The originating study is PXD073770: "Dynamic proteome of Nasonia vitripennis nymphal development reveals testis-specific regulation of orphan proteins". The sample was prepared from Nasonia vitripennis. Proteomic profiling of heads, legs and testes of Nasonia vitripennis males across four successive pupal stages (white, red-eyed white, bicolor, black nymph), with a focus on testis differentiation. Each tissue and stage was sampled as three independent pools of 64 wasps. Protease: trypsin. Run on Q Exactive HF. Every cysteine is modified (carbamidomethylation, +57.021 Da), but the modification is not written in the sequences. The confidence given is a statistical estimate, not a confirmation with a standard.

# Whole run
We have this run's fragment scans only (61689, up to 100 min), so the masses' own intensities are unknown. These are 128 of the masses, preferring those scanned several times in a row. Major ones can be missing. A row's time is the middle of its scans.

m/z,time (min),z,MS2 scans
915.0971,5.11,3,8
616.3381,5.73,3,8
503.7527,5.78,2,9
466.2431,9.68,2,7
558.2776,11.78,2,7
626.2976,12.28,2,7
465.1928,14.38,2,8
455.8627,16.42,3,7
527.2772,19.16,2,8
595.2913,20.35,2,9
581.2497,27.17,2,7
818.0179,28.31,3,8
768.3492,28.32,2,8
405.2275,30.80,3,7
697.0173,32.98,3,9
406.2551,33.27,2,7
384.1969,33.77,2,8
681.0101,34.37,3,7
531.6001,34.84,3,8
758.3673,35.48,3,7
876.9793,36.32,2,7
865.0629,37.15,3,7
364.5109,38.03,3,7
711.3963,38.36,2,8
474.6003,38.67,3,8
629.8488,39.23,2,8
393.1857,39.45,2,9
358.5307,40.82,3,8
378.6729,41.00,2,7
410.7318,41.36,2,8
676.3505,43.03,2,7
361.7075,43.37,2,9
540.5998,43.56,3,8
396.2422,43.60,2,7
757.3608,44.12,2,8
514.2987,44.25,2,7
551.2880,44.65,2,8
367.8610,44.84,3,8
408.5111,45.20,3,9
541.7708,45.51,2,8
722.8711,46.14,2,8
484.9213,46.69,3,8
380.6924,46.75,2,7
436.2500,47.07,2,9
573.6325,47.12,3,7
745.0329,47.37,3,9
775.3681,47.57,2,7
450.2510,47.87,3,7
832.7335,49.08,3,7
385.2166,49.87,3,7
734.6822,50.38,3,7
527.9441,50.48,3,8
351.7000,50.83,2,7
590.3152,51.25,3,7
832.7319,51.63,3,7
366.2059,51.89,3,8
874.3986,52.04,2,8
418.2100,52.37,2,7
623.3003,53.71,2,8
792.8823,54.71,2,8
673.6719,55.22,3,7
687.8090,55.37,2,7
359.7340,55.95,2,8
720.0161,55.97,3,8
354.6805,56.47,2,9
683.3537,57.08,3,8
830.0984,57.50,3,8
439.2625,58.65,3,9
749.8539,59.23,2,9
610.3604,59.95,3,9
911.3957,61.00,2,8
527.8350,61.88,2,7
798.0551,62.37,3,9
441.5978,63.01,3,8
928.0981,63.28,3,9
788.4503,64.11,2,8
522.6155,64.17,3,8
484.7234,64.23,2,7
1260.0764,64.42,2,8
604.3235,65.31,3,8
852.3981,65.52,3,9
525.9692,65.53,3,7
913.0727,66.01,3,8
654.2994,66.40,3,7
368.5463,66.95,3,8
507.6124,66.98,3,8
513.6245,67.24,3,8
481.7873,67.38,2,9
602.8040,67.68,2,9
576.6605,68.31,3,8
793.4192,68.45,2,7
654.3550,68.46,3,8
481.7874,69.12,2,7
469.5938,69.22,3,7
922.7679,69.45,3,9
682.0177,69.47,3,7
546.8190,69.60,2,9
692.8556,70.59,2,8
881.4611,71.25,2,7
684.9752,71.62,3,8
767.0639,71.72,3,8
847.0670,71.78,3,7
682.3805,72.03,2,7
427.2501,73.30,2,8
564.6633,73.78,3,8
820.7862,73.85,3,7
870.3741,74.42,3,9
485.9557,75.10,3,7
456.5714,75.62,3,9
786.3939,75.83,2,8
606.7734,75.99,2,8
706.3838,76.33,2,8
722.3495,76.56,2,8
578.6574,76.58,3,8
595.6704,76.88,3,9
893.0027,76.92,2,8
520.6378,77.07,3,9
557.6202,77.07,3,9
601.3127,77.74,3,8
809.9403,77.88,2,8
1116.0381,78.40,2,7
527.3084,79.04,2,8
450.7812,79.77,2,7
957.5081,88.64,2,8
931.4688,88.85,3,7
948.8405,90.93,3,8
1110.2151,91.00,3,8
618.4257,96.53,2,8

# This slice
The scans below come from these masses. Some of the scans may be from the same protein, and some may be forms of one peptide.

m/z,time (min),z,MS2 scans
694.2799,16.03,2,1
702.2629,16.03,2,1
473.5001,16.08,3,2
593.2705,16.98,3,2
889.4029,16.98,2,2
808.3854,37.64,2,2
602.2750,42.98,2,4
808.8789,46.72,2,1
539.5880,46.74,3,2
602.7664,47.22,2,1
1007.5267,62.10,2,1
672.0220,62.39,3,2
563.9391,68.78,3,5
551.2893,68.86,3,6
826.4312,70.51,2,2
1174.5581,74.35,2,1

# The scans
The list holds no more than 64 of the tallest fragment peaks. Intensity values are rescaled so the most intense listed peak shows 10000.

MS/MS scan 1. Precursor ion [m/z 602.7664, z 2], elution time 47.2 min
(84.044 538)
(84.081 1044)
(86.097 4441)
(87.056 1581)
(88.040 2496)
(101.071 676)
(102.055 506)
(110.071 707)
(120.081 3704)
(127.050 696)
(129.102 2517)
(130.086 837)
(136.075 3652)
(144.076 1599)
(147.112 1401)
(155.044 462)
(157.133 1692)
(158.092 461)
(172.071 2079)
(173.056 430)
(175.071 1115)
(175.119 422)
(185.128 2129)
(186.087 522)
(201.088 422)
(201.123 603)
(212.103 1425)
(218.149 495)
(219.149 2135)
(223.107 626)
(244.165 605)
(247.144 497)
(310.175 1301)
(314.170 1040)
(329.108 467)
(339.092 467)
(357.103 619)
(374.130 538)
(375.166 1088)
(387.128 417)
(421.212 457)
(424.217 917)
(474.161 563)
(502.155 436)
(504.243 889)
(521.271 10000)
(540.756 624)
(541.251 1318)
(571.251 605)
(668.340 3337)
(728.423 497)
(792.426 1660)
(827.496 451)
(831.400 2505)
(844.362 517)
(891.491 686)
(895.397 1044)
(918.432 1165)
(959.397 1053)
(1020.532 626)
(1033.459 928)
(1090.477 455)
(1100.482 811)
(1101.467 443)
Peaks accounted for: imm. K-NH3 at 84.081, a1 at 87.056, imm. F at 120.081, y1-H2O at 129.102, y1-NH3 at 130.086, imm. Y at 136.075, a2 at 144.076, y1 at 147.112, b2-NH3 at 155.044, b2 at 172.071, int(GN[Deamidated]) at 173.056, int(PN) at 212.103, y2 at 310.175, b4-NH3 at 357.103, b4 at 374.130, int(PNY) at 375.166, y3 at 424.217, y4-NH3 at 504.243, y4 at 521.271, y5 at 668.340, y6 at 831.400, y7 at 918.432, y8 at 1033.459, y9 at 1090.477
Hits:
#1 NGN[Deamidated]SYFPNYK | 95%
Protein: Uncharacterized protein (100118565, A0A7M6UW47)

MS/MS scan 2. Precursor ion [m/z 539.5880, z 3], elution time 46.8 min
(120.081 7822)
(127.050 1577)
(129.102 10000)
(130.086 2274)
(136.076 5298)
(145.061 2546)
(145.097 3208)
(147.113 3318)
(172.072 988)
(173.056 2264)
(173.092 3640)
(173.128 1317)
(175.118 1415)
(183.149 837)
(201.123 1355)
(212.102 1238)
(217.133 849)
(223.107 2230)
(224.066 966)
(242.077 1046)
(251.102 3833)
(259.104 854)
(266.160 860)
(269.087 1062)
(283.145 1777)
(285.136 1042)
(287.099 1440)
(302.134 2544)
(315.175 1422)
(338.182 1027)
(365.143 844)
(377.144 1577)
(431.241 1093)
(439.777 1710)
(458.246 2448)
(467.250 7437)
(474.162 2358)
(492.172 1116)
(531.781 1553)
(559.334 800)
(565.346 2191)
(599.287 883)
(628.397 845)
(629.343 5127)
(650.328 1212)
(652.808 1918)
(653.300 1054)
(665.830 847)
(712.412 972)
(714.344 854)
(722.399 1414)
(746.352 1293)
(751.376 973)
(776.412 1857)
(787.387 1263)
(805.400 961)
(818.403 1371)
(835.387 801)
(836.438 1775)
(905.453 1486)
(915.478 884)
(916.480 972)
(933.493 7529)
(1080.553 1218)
Compared with scan 1, this peptide measures about 412.22 Da heavier. Shared peaks include scan 1's y1. Shifted by that mass: scan 1's y2 to 722.399 (y5 here), y3 to 836.438 (y6 here), y4 to 933.493 (y7 here), y5 to 1080.553 (y8 here).
Peaks accounted for: imm. F at 120.081, y1-H2O at 129.102, y1-NH3 at 130.086, imm. Y at 136.076, a2 at 145.061, y1 at 147.113, b2 at 173.056, a3 at 259.104, y2-H2O at 266.160, b3-H2O at 269.087, b3 at 287.099, int(NSY) at 365.143, y3 at 431.241, y7++ at 467.250, y4 at 559.334, int(PNYKF) at 650.328, y10++ at 665.830, y11-NH3++ at 714.344, y5 at 722.399, int(PNYKFH) at 787.387, y6 at 836.438, y7 at 933.493, y8 at 1080.553
Hits:
#1 N[Deamidated]GNSYFPNYKFHK | 85%
#2 NGN[Deamidated]SYFPNYKFHK | 15%
Same sequence; the site is what is uncertain.
Protein: Uncharacterized protein (100118565, A0A7M6UW47)

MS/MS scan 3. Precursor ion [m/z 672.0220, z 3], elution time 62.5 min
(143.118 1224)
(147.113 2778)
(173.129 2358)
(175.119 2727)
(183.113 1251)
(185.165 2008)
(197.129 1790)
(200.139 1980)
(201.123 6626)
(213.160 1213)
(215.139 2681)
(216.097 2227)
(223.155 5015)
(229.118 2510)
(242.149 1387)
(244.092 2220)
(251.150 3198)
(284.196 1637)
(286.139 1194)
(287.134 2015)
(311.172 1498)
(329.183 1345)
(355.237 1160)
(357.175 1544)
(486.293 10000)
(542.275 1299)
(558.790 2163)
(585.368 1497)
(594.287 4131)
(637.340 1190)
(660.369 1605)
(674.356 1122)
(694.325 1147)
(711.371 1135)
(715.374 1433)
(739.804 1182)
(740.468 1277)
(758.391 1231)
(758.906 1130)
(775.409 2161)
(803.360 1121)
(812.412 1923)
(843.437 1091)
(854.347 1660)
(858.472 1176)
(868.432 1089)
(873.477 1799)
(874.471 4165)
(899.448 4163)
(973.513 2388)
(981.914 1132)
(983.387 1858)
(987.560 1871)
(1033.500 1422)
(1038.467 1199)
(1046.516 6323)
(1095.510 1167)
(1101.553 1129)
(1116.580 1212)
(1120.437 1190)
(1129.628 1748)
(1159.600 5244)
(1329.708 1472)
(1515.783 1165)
Peaks accounted for: y1 at 147.113, a2 at 173.129, b2-H2O at 183.113, y2-H2O at 200.139, b2 at 201.123, int(AGI) at 242.149, int(DAG) at 244.092, int(GII) at 284.196, int(AVD) at 286.139, int(SQA) at 287.134, b3-H2O at 311.172, b3 at 329.183, int(AGII) at 355.237, int(AVDA) at 357.175, y6 at 711.371, y14++ at 758.391, y7 at 812.412, y16++ at 843.437, y8 at 899.448, y9 at 1046.516, y10 at 1159.600, y12 at 1329.708, y14 at 1515.783
Hits:
#1 ISQAVDAGIIFSTDSKYAK | 99%
Protein: Uncharacterized protein (100118565, A0A7M6UW47)
Probably co-isolated: GVVTLVTGGASGLGR, 2+, precursor 672.39. Ions: y1 at 175.119, y8 at 674.356, y9 at 775.409, y10 at 874.471, y11 at 987.560

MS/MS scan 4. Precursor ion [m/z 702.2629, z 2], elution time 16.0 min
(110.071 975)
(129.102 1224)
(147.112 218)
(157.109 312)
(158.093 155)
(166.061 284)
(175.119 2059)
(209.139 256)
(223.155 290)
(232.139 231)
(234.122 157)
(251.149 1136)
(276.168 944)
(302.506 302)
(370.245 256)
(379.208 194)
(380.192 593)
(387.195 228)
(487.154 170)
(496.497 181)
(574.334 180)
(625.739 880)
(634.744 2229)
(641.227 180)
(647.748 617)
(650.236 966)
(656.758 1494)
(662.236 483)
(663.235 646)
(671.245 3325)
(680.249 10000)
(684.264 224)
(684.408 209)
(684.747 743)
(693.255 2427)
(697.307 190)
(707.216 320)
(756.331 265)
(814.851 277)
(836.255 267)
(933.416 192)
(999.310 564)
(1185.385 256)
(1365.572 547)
Peaks accounted for: imm. H at 110.071, y1-H2O at 157.109, y1-NH3 at 158.093, y1 at 175.119, a2 at 223.155, b2 at 251.149, y2 at 276.168, b3 at 380.192, y3-H2O at 387.195, parent-H2O++ at 693.255, y5 at 697.307, b5 at 707.216, b6 at 836.255, b7 at 999.310
Hits:
#1 IHECEEYETR + a calcium ion in place of two protons (+37.947 Da) (site open) | 90%
Protein: Uncharacterized protein (100118565, A0A7M6UW47)

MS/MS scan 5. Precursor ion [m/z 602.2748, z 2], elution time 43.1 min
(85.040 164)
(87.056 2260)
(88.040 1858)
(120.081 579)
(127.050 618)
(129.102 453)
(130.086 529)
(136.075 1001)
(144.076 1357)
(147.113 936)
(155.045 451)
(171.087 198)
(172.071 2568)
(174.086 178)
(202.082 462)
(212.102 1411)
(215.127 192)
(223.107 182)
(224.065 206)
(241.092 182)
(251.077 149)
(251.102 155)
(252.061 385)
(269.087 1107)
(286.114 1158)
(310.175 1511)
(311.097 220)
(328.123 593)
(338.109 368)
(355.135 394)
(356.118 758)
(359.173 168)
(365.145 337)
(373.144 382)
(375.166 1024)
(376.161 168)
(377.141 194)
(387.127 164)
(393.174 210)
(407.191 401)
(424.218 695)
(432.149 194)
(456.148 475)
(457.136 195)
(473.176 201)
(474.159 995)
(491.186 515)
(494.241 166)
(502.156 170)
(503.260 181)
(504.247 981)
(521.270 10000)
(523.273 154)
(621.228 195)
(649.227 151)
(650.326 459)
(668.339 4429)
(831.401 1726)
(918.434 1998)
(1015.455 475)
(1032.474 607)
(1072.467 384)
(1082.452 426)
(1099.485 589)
Against scan 1, the neutral mass is about 0.98 Da lighter. Recurring here: that scan's b2, y1, y2, y3, y4, y5, y6 and y7. Moved by the same mass: scan 1's b4 to 373.144, y8 to 1032.474.
Peaks accounted for: a1 at 87.056, imm. F at 120.081, y1-H2O at 129.102, y1-NH3 at 130.086, imm. Y at 136.075, a2 at 144.076, y1 at 147.113, b2-NH3 at 155.045, b2 at 172.071, int(NS-CO) at 174.086, int(NS) at 202.082, int(PN) at 212.102, int(SY-CO) at 223.107, int(SY) at 251.102, b3-NH3 at 269.087, b3 at 286.114, y2 at 310.175, b4-H2O at 355.135, b4-NH3 at 356.118, int(FPN) at 359.173, int(NSY) at 365.145, b4 at 373.144, int(PNY) at 375.166, y3-NH3 at 407.191, y3 at 424.218, y4-H2O at 503.260, y4-NH3 at 504.247, y4 at 521.270, y5 at 668.339, y6 at 831.401, y7 at 918.434, y8-NH3 at 1015.455, y8 at 1032.474, y9-NH3 at 1072.467
Hits:
#1 NGNSYFPNYK | 99%
Protein: Uncharacterized protein (100118565, A0A7M6UW47)

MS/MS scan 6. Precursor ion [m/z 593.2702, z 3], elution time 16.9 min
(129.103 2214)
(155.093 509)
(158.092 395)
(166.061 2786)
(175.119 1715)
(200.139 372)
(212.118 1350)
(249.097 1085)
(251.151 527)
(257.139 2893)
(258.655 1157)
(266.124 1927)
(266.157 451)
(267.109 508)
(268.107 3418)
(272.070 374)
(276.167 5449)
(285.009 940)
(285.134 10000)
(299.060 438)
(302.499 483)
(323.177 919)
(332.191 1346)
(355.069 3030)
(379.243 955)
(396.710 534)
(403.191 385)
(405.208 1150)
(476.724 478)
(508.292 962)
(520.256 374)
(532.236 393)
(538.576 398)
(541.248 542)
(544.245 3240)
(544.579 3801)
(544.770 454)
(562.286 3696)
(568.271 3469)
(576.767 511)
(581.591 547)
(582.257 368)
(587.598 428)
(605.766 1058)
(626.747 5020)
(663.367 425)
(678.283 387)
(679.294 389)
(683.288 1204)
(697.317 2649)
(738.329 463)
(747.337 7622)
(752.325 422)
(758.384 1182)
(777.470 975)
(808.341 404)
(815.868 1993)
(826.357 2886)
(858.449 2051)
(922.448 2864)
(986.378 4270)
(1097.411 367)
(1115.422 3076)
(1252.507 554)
Relative to scan 4, this peptide measures about 374.28 Da heavier. Shared peaks include scan 4's y1, y2 and y5.
Peaks accounted for: y1-NH3 at 158.092, y1 at 175.119, int(HE-H2O) at 249.097, int(IH) at 251.151, a2 at 257.139, int(HE) at 267.109, y2 at 276.167, b2 at 285.134, b5++ at 332.191, int(HKI) at 379.243, b6++ at 396.710, y3 at 405.208, b7++ at 476.724, b8-H2O++ at 532.236, b8++ at 541.248, y12+++ at 544.245, y12+++ iso1 at 544.579, y4 at 568.271, parent-NH3+++ at 587.598, b9++ at 605.766, y9++ at 626.747, b5 at 663.367, y5-H2O at 679.294, y10++ at 683.288, y5 at 697.317, y11-H2O++ at 738.329, y11++ at 747.337, y6-H2O at 808.341, y12++ at 815.868, y6 at 826.357, y7 at 986.378, y8-H2O at 1097.411, y8 at 1115.422
Hits:
#1 FHKIHECEEYETR | 99%
Protein: Uncharacterized protein (100118565, A0A7M6UW47)

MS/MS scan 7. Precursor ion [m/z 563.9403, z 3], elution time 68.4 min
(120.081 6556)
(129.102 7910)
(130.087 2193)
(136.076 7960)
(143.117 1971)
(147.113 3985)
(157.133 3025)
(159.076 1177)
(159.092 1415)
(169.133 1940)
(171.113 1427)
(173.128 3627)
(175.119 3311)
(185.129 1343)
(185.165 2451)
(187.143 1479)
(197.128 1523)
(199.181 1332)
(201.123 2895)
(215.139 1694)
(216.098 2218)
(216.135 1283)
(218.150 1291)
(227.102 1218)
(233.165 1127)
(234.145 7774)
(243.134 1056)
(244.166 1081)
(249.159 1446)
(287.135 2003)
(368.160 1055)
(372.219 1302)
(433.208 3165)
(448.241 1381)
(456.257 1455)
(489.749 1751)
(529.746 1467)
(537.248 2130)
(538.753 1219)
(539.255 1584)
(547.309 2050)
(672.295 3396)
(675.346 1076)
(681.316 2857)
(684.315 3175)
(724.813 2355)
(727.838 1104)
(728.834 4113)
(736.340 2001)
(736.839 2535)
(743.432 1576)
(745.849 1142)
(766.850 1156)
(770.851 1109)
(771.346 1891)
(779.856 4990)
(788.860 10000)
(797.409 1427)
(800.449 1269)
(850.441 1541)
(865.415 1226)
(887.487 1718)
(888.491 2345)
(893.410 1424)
Against scan 3, the neutral mass is about 324.25 Da lighter. The peaks in common include scan 3's b2 and y1. Moved by the same mass, divided by the ion's charge: that scan's y16++ to 681.316 (y13++ here).
Peaks accounted for: imm. F at 120.081, y1-H2O at 129.102, y1-NH3 at 130.087, y1 at 147.113, a2 at 173.128, b2 at 201.123, y2-H2O at 216.135, y2 at 234.145, int(SQA) at 287.135, y5 at 537.248, y13++ at 681.316, y6 at 684.315, y14-H2O++ at 736.340, y14-NH3++ at 736.839, y15-H2O++ at 779.856, y15++ at 788.860, y7 at 797.409, a9 at 865.415, b9 at 893.410
Hits:
#1 ISQAVDAGIIFSTDSK with a potassium ion in place of a proton (+37.956 Da); the site is not settled | 90%
Protein: Uncharacterized protein (100118565, A0A7M6UW47)

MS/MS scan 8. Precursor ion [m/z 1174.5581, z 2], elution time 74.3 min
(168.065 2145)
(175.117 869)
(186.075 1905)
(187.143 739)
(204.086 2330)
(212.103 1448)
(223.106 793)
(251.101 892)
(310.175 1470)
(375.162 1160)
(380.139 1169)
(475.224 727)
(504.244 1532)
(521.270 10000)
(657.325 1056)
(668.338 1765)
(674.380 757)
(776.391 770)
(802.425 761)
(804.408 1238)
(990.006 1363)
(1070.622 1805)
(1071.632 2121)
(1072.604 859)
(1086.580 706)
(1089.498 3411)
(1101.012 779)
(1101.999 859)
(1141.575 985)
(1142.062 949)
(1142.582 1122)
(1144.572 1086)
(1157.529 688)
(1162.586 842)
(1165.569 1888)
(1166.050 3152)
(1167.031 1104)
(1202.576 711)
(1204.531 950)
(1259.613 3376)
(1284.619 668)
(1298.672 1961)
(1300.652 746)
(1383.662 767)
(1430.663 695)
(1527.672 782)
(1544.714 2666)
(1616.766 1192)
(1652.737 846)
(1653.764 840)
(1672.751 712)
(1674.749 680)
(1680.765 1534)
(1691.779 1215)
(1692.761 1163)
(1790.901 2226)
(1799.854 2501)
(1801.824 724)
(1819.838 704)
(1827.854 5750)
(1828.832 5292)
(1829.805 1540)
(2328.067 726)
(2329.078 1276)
Compared with scan 1, this peptide measures about 1143.58 Da heavier. The peaks in common include that scan's y2, y4 and y5.
Peaks accounted for: int(PN) at 212.103, int(SY-CO) at 223.106, int(SY) at 251.101, y2 at 310.175, y4-NH3 at 504.244, y4 at 521.270, b6 at 657.325, y5 at 668.338, b7 at 804.408, y9 at 1089.498, y19++ at 1101.012, b10 at 1144.572, parent-H2O++ at 1165.569, parent-NH3++ at 1166.050, y10 at 1204.531, b11 at 1259.613, b13 at 1430.663, y13-NH3 at 1527.672, y13 at 1544.714, y14-NH3 at 1674.749, b15 at 1680.765, y14 at 1691.779, a16 at 1799.854, y15-H2O at 1801.824, y15 at 1819.838, b16 at 1827.854
Hits:
#1 FPNGLQFPSRN[Deamidated]GNSYFPNYK | 99%
Protein: Uncharacterized protein (100118565, A0A7M6UW47)

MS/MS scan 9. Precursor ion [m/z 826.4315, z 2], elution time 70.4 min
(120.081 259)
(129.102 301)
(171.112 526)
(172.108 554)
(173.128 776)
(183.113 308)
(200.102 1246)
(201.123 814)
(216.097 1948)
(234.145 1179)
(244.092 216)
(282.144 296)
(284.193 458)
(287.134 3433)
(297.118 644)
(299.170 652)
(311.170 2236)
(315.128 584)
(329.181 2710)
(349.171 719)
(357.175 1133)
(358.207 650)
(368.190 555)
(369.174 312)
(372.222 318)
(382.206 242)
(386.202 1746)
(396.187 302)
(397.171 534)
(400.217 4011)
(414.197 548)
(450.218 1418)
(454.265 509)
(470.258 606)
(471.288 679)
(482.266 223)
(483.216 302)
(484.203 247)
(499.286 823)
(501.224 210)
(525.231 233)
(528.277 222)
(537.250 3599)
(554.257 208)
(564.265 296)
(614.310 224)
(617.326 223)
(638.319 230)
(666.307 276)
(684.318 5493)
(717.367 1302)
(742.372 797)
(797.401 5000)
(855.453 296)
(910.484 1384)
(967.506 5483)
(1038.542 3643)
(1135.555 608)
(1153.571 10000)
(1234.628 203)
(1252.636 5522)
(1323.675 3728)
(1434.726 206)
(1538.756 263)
Relative to scan 7, this peptide measures about 37.95 Da lighter. Shared peaks include scan 7's b2, y2, y5, y6 and y7. Moved by the same mass: scan 7's b9 to 855.453.
Peaks accounted for: imm. F at 120.081, y1-H2O at 129.102, int(AV) at 171.112, int(QA-CO) at 172.108, a2 at 173.128, b2-H2O at 183.113, int(QA) at 200.102, b2 at 201.123, int(SQ) at 216.097, y2 at 234.145, int(DAG) at 244.092, int(GII) at 284.193, int(SQA) at 287.134, int(QAV) at 299.170, b3-H2O at 311.170, b3 at 329.181, y3 at 349.171, int(AVDA) at 357.175, a4 at 372.222, b4-H2O at 382.206, int(SQAV) at 386.202, b4 at 400.217, int(QAVD) at 414.197, y4 at 450.218, a5 at 471.288, b5 at 499.286, y5 at 537.250, b6 at 614.310, y6-H2O at 666.307, y6 at 684.318, y14-H2O++ at 717.367, b8 at 742.372, y7 at 797.401, b9 at 855.453, y8 at 910.484, y9 at 967.506, y10 at 1038.542, y11-H2O at 1135.555, y11 at 1153.571, y12-H2O at 1234.628, y12 at 1252.636, y13 at 1323.675, y15 at 1538.756
Hits:
#1 ISQAVDAGIIFSTDSK | 99%
Protein: Uncharacterized protein (100118565, A0A7M6UW47)

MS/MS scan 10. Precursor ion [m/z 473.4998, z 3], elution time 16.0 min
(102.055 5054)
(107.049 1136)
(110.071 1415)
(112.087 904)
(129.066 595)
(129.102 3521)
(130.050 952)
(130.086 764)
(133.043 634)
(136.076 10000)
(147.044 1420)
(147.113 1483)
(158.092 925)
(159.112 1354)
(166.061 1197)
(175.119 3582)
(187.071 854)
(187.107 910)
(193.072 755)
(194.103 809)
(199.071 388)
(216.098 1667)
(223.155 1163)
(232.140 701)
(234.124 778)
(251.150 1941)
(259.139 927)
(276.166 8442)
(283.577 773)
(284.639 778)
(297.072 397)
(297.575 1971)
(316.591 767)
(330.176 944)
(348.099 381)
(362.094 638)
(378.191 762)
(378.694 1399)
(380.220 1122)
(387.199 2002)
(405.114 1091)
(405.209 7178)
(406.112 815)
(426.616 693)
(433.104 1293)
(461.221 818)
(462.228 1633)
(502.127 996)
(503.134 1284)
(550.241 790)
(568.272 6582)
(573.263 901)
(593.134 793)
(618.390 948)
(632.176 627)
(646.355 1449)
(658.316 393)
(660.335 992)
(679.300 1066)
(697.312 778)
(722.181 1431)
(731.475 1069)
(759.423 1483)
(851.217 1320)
Relative to scan 4, the neutral mass is about 14.97 Da heavier. The peaks in common include that scan's b2, y1, y2 and y5. Shifted by that mass: scan 4's b5 to 722.181, b6 to 851.217.
Peaks accounted for: imm. E at 102.055, imm. H at 110.071, imm. R-NH3 at 112.087, imm. C(cam) at 133.043, imm. Y at 136.076, y1-NH3 at 158.092, y1 at 175.119, y3-H2O++ at 194.103, a2 at 223.155, b2 at 251.150, y2-NH3 at 259.139, y2 at 276.166, y4++ at 284.639, b4++ at 297.072, y3-H2O at 387.199, y3 at 405.209, b3 at 433.104, y4 at 568.272, b4 at 593.134, y5-H2O at 679.300, y5 at 697.312, b5 at 722.181, b6 at 851.217
Hits:
#1 IHECEEYETR + an iron(III) ion in place of three protons (+52.911 Da) (site open) | 90%
Protein: Uncharacterized protein (100118565, A0A7M6UW47)

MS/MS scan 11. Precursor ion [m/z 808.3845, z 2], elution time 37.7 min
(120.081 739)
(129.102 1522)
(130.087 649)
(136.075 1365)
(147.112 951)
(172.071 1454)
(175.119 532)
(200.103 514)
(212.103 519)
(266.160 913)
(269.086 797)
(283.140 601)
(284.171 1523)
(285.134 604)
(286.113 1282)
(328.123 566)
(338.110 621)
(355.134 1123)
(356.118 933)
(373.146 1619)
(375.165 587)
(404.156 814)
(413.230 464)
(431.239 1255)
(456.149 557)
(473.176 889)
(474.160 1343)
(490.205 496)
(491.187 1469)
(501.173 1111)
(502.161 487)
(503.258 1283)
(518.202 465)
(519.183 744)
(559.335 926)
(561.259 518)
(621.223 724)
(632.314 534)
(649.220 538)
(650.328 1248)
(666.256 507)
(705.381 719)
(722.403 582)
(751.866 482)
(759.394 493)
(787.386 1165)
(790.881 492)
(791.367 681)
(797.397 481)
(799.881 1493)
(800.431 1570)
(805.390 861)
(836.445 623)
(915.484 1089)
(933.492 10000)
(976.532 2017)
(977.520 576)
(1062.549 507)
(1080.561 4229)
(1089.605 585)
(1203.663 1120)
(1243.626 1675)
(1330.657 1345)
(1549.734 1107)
Against scan 2, the neutral mass is about 0.99 Da lighter. Recurring here: scan 2's y1, y3, y4, y5, y6, y7 and y8. Shifted by that mass: scan 2's b2 to 172.071, b3 to 286.113.
Peaks accounted for: imm. F at 120.081, y1-H2O at 129.102, y1-NH3 at 130.087, imm. Y at 136.075, y1 at 147.112, b2 at 172.071, int(PN) at 212.103, y2-H2O at 266.160, b3-NH3 at 269.086, y2 at 284.171, int(FH) at 285.134, b3 at 286.113, b4-H2O at 355.134, b4-NH3 at 356.118, b4 at 373.146, int(PNY) at 375.165, y3-H2O at 413.230, y3 at 431.239, int(PNYK) at 503.258, b5-H2O at 518.202, b5-NH3 at 519.183, y4 at 559.335, int(PNYKF) at 650.328, b6-NH3 at 666.256, y5 at 722.403, int(PNYKFH) at 787.386, y6 at 836.445, y7 at 933.492, y8 at 1080.561, y9 at 1243.626, y10 at 1330.657
Hits:
#1 NGNSYFPNYKFHK | 99%
Protein: Uncharacterized protein (100118565, A0A7M6UW47)

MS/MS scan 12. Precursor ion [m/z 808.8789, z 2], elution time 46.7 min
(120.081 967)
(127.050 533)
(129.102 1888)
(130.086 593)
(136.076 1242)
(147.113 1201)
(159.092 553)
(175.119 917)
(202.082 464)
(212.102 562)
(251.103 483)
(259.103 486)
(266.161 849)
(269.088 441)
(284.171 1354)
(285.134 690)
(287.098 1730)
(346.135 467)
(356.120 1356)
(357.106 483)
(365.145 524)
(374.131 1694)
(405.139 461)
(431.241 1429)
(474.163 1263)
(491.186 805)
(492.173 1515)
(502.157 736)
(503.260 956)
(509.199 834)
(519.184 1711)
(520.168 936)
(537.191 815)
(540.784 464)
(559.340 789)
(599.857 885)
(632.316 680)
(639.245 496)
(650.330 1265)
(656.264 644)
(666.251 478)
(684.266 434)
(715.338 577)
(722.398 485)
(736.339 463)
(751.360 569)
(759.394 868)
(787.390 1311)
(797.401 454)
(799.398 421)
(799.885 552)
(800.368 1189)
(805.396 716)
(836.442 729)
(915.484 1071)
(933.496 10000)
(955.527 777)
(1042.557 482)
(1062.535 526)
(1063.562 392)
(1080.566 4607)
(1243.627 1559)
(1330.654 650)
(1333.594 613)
Same neutral mass as scan 2, in a different charge state and at about the same time. The peaks in common include scan 2's b3, y1, y3, y4, y5, y6, y7 and y8.
Peaks accounted for: imm. F at 120.081, y1-H2O at 129.102, y1-NH3 at 130.086, imm. Y at 136.076, y1 at 147.113, int(NS) at 202.082, int(PN) at 212.102, int(SY) at 251.103, a3 at 259.103, y2-H2O at 266.161, b3-H2O at 269.088, y2 at 284.171, int(FH) at 285.134, b3 at 287.098, a4 at 346.135, b4-H2O at 356.120, b4-NH3 at 357.106, int(NSY) at 365.145, b4 at 374.131, y3 at 431.241, int(PNYK) at 503.260, a5 at 509.199, b5-H2O at 519.184, b5-NH3 at 520.168, b5 at 537.191, y8++ at 540.784, y4 at 559.340, int(PNYKF) at 650.330, a6 at 656.264, b6-H2O at 666.251, b6 at 684.266, y5 at 722.398, y12++ at 751.360, int(PNYKFH) at 787.390, parent-NH3++ at 800.368, y6 at 836.442, y7 at 933.496, y8 at 1080.566, y9 at 1243.627, y10 at 1330.654, b11 at 1333.594
Hits:
#1 N[Deamidated]GNSYFPNYKFHK | 98%
Protein: Uncharacterized protein (100118565, A0A7M6UW47)

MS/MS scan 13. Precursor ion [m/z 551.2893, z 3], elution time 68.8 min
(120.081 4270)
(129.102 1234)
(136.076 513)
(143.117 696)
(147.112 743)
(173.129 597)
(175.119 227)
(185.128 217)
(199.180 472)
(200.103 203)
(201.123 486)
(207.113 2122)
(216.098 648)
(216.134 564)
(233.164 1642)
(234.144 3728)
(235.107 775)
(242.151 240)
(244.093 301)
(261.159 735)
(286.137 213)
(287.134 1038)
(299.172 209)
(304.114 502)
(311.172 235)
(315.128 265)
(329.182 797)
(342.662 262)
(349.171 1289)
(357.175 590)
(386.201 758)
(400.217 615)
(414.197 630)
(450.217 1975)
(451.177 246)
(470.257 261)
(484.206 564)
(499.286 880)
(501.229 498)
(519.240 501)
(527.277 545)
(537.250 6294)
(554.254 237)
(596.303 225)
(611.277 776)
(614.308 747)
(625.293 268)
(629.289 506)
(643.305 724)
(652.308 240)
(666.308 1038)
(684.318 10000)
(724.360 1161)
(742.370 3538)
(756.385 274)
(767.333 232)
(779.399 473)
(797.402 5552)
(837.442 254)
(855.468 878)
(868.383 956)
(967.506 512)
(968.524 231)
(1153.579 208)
The same neutral mass as scan 9, at another charge, but 2 min earlier. Recurring here: that scan's y2, y3, y4, y5, y6, y7, y9 and y11.
Peaks accounted for: imm. F at 120.081, y1-H2O at 129.102, y1 at 147.112, a2 at 173.129, int(QA) at 200.103, b2 at 201.123, int(FS-CO) at 207.113, int(SQ) at 216.098, y2-H2O at 216.134, int(IF-CO) at 233.164, y2 at 234.144, int(FS) at 235.107, int(AGI) at 242.151, int(DAG) at 244.093, int(IF) at 261.159, int(AVD) at 286.137, int(SQA) at 287.134, int(QAV) at 299.172, int(STD) at 304.114, b3-H2O at 311.172, b3 at 329.182, y6++ at 342.662, y3 at 349.171, int(AVDA) at 357.175, int(SQAV) at 386.201, b4 at 400.217, int(QAVD) at 414.197, y4 at 450.217, b5 at 499.286, y5-H2O at 519.240, y5 at 537.250, b6-H2O at 596.303, b6 at 614.308, y6-H2O at 666.308, y6 at 684.318, b8-H2O at 724.360, b8 at 742.370, y7 at 797.402, b9-H2O at 837.442, y9 at 967.506, y11 at 1153.579
Hits:
#1 ISQAVDAGIIFSTDSK | 99%
Protein: Uncharacterized protein (100118565, A0A7M6UW47)

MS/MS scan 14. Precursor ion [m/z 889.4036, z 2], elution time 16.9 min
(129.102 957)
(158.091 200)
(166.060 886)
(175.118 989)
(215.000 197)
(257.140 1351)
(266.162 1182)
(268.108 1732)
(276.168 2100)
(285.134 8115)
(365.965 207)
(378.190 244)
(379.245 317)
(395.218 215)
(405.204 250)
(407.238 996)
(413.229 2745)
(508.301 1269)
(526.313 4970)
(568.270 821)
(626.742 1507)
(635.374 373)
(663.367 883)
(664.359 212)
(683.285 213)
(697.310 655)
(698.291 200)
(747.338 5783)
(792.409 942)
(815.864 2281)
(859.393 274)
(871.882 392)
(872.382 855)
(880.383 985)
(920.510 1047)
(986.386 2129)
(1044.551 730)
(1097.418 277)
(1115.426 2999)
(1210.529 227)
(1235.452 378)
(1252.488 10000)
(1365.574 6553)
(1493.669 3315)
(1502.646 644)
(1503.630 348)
Same neutral mass as scan 6, at another charge and at about the same time. Recurring here: scan 6's y4, y5, y7, y8, y9++, y10++, y11++ and y12++.
Peaks accounted for: y1-NH3 at 158.091, y1 at 175.118, a2 at 257.140, int(HK) at 266.162, y2 at 276.168, b2 at 285.134, int(HKI) at 379.245, b3-H2O at 395.218, y3 at 405.204, b3 at 413.229, b4-H2O at 508.301, b4 at 526.313, y4 at 568.270, y9++ at 626.742, a5 at 635.374, b5 at 663.367, y10++ at 683.285, y5 at 697.310, y11++ at 747.338, b6 at 792.409, y12++ at 815.864, parent-H2O++ at 880.383, y7 at 986.386, y8-H2O at 1097.418, y8 at 1115.426, b9 at 1210.529, y9-NH3 at 1235.452, y9 at 1252.488, y10 at 1365.574, y11 at 1493.669, b11 at 1502.646
Hits:
#1 FHKIHECEEYETR | 99%
Protein: Uncharacterized protein (100118565, A0A7M6UW47)

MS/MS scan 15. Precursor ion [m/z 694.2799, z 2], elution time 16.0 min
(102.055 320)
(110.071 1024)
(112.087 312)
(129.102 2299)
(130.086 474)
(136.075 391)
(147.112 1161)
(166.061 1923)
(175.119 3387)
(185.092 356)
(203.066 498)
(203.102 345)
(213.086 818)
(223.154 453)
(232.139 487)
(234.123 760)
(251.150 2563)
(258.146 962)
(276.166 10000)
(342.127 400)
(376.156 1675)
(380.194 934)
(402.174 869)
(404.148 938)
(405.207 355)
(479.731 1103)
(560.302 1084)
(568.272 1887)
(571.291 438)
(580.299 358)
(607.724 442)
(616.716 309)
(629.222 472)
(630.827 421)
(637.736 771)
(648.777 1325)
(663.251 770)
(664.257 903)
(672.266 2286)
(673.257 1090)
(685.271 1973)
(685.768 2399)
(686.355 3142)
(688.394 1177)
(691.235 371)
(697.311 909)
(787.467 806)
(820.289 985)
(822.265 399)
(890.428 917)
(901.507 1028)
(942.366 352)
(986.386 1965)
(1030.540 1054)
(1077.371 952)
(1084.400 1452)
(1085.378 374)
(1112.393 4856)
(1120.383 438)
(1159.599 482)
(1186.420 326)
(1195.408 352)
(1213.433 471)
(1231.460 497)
Relative to scan 4, the neutral mass is about 15.97 Da lighter. Shared peaks include scan 4's b2, y1, y2 and y5. Moved by the same mass: scan 4's b5 to 691.235, b6 to 820.289.
Peaks accounted for: imm. E at 102.055, imm. H at 110.071, imm. R-NH3 at 112.087, imm. Y at 136.075, y1 at 175.119, a2 at 223.154, b2 at 251.150, y2 at 276.166, b3 at 402.174, y3 at 405.207, y4 at 568.272, y9-NH3++ at 629.222, y9++ at 637.736, a5 at 663.251, parent-H2O++ at 685.271, parent-NH3++ at 685.768, b5 at 691.235, y5 at 697.311, b6 at 820.289, y7 at 986.386, a8 at 1084.400, b8 at 1112.393, y8-NH3 at 1120.383, b9 at 1213.433
Hits:
#1 IHECEEYETR + a sodium ion in place of a proton (+21.982 Da) (site open) | 90%
Protein: Uncharacterized protein (100118565, A0A7M6UW47)

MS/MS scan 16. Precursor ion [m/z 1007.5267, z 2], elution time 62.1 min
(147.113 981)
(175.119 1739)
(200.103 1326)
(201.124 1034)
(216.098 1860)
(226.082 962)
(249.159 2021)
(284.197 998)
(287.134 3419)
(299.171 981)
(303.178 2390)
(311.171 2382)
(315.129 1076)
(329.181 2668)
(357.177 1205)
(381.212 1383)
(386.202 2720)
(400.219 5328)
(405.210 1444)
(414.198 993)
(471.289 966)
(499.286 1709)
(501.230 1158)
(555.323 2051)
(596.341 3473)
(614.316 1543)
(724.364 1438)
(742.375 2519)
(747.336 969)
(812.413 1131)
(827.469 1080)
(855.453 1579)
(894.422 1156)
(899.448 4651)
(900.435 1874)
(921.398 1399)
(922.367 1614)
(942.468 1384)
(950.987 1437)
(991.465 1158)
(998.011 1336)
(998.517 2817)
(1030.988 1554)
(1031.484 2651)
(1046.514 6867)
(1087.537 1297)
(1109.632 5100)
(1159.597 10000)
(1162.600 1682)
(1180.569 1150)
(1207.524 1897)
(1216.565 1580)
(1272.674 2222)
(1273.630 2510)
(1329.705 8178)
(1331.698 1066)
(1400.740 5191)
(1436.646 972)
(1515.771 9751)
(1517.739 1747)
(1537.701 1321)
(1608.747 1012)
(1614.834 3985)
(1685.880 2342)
Same neutral mass as scan 3, in a different charge state and at about the same time. Shared peaks include scan 3's b3, y1, y7, y8, y9, y10, y12 and y14.
Peaks accounted for: y1 at 147.113, int(QA) at 200.103, b2 at 201.124, int(SQ) at 216.098, int(GII) at 284.197, int(SQA) at 287.134, int(QAV) at 299.171, b3-H2O at 311.171, b3 at 329.181, int(AVDA) at 357.177, y3 at 381.212, int(SQAV) at 386.202, b4 at 400.219, int(QAVD) at 414.198, a5 at 471.289, b5 at 499.286, y5 at 596.341, b6 at 614.316, b8-H2O at 724.364, b8 at 742.375, y7 at 812.413, b9 at 855.453, y8 at 899.448, y18-NH3++ at 942.468, y18++ at 950.987, parent-H2O++ at 998.517, y9 at 1046.514, y10 at 1159.597, y11 at 1272.674, y12 at 1329.705, y13 at 1400.740, y14 at 1515.771, y15 at 1614.834, y16 at 1685.880
Hits:
#1 ISQAVDAGIIFSTDSKYAK | 99%
Protein: Uncharacterized protein (100118565, A0A7M6UW47)

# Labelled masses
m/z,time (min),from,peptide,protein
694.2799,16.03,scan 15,IHECEEYETR with a sodium ion in place of a proton (+21.982 Da); the site is not settled,Uncharacterized protein (A0A7M6UW47)
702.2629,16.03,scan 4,IHECEEYETR + a calcium ion in place of two protons (+37.947 Da) (site open),Uncharacterized protein (A0A7M6UW47)
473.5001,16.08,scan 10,"IHECEEYETR plus an iron(III) ion in place of three protons (+52.911 Da), site not determined",Uncharacterized protein (A0A7M6UW47)
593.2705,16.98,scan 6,FHKIHECEEYETR,Uncharacterized protein (A0A7M6UW47)
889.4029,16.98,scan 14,FHKIHECEEYETR,Uncharacterized protein (A0A7M6UW47)
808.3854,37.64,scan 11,NGNSYFPNYKFHK,Uncharacterized protein (A0A7M6UW47)
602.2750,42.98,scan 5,NGNSYFPNYK,Uncharacterized protein (A0A7M6UW47)
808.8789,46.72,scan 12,N[Deamidated]GNSYFPNYKFHK,Uncharacterized protein (A0A7M6UW47)
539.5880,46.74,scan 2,N[Deamidated]GNSYFPNYKFHK (site uncertain),Uncharacterized protein (A0A7M6UW47)
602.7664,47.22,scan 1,NGN[Deamidated]SYFPNYK,Uncharacterized protein (A0A7M6UW47)
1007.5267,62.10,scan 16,ISQAVDAGIIFSTDSKYAK,Uncharacterized protein (A0A7M6UW47)
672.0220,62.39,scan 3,ISQAVDAGIIFSTDSKYAK,Uncharacterized protein (A0A7M6UW47)
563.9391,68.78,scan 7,"ISQAVDAGIIFSTDSK, carrying a potassium ion in place of a proton (+37.956 Da) at an undetermined site",Uncharacterized protein (A0A7M6UW47)
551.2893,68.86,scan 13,ISQAVDAGIIFSTDSK,Uncharacterized protein (A0A7M6UW47)
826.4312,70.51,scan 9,ISQAVDAGIIFSTDSK,Uncharacterized protein (A0A7M6UW47)
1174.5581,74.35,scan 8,FPNGLQFPSRN[Deamidated]GNSYFPNYK,Uncharacterized protein (A0A7M6UW47)

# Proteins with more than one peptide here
- Scans 1, 2, 3, 4, 5, 6, 7, 8, 9, 10, 11, 12, 13, 14, 15 and 16: 7 peptides of Uncharacterized protein (100118565, A0A7M6UW47). These scans cover residues 301-352 of its 683 residues.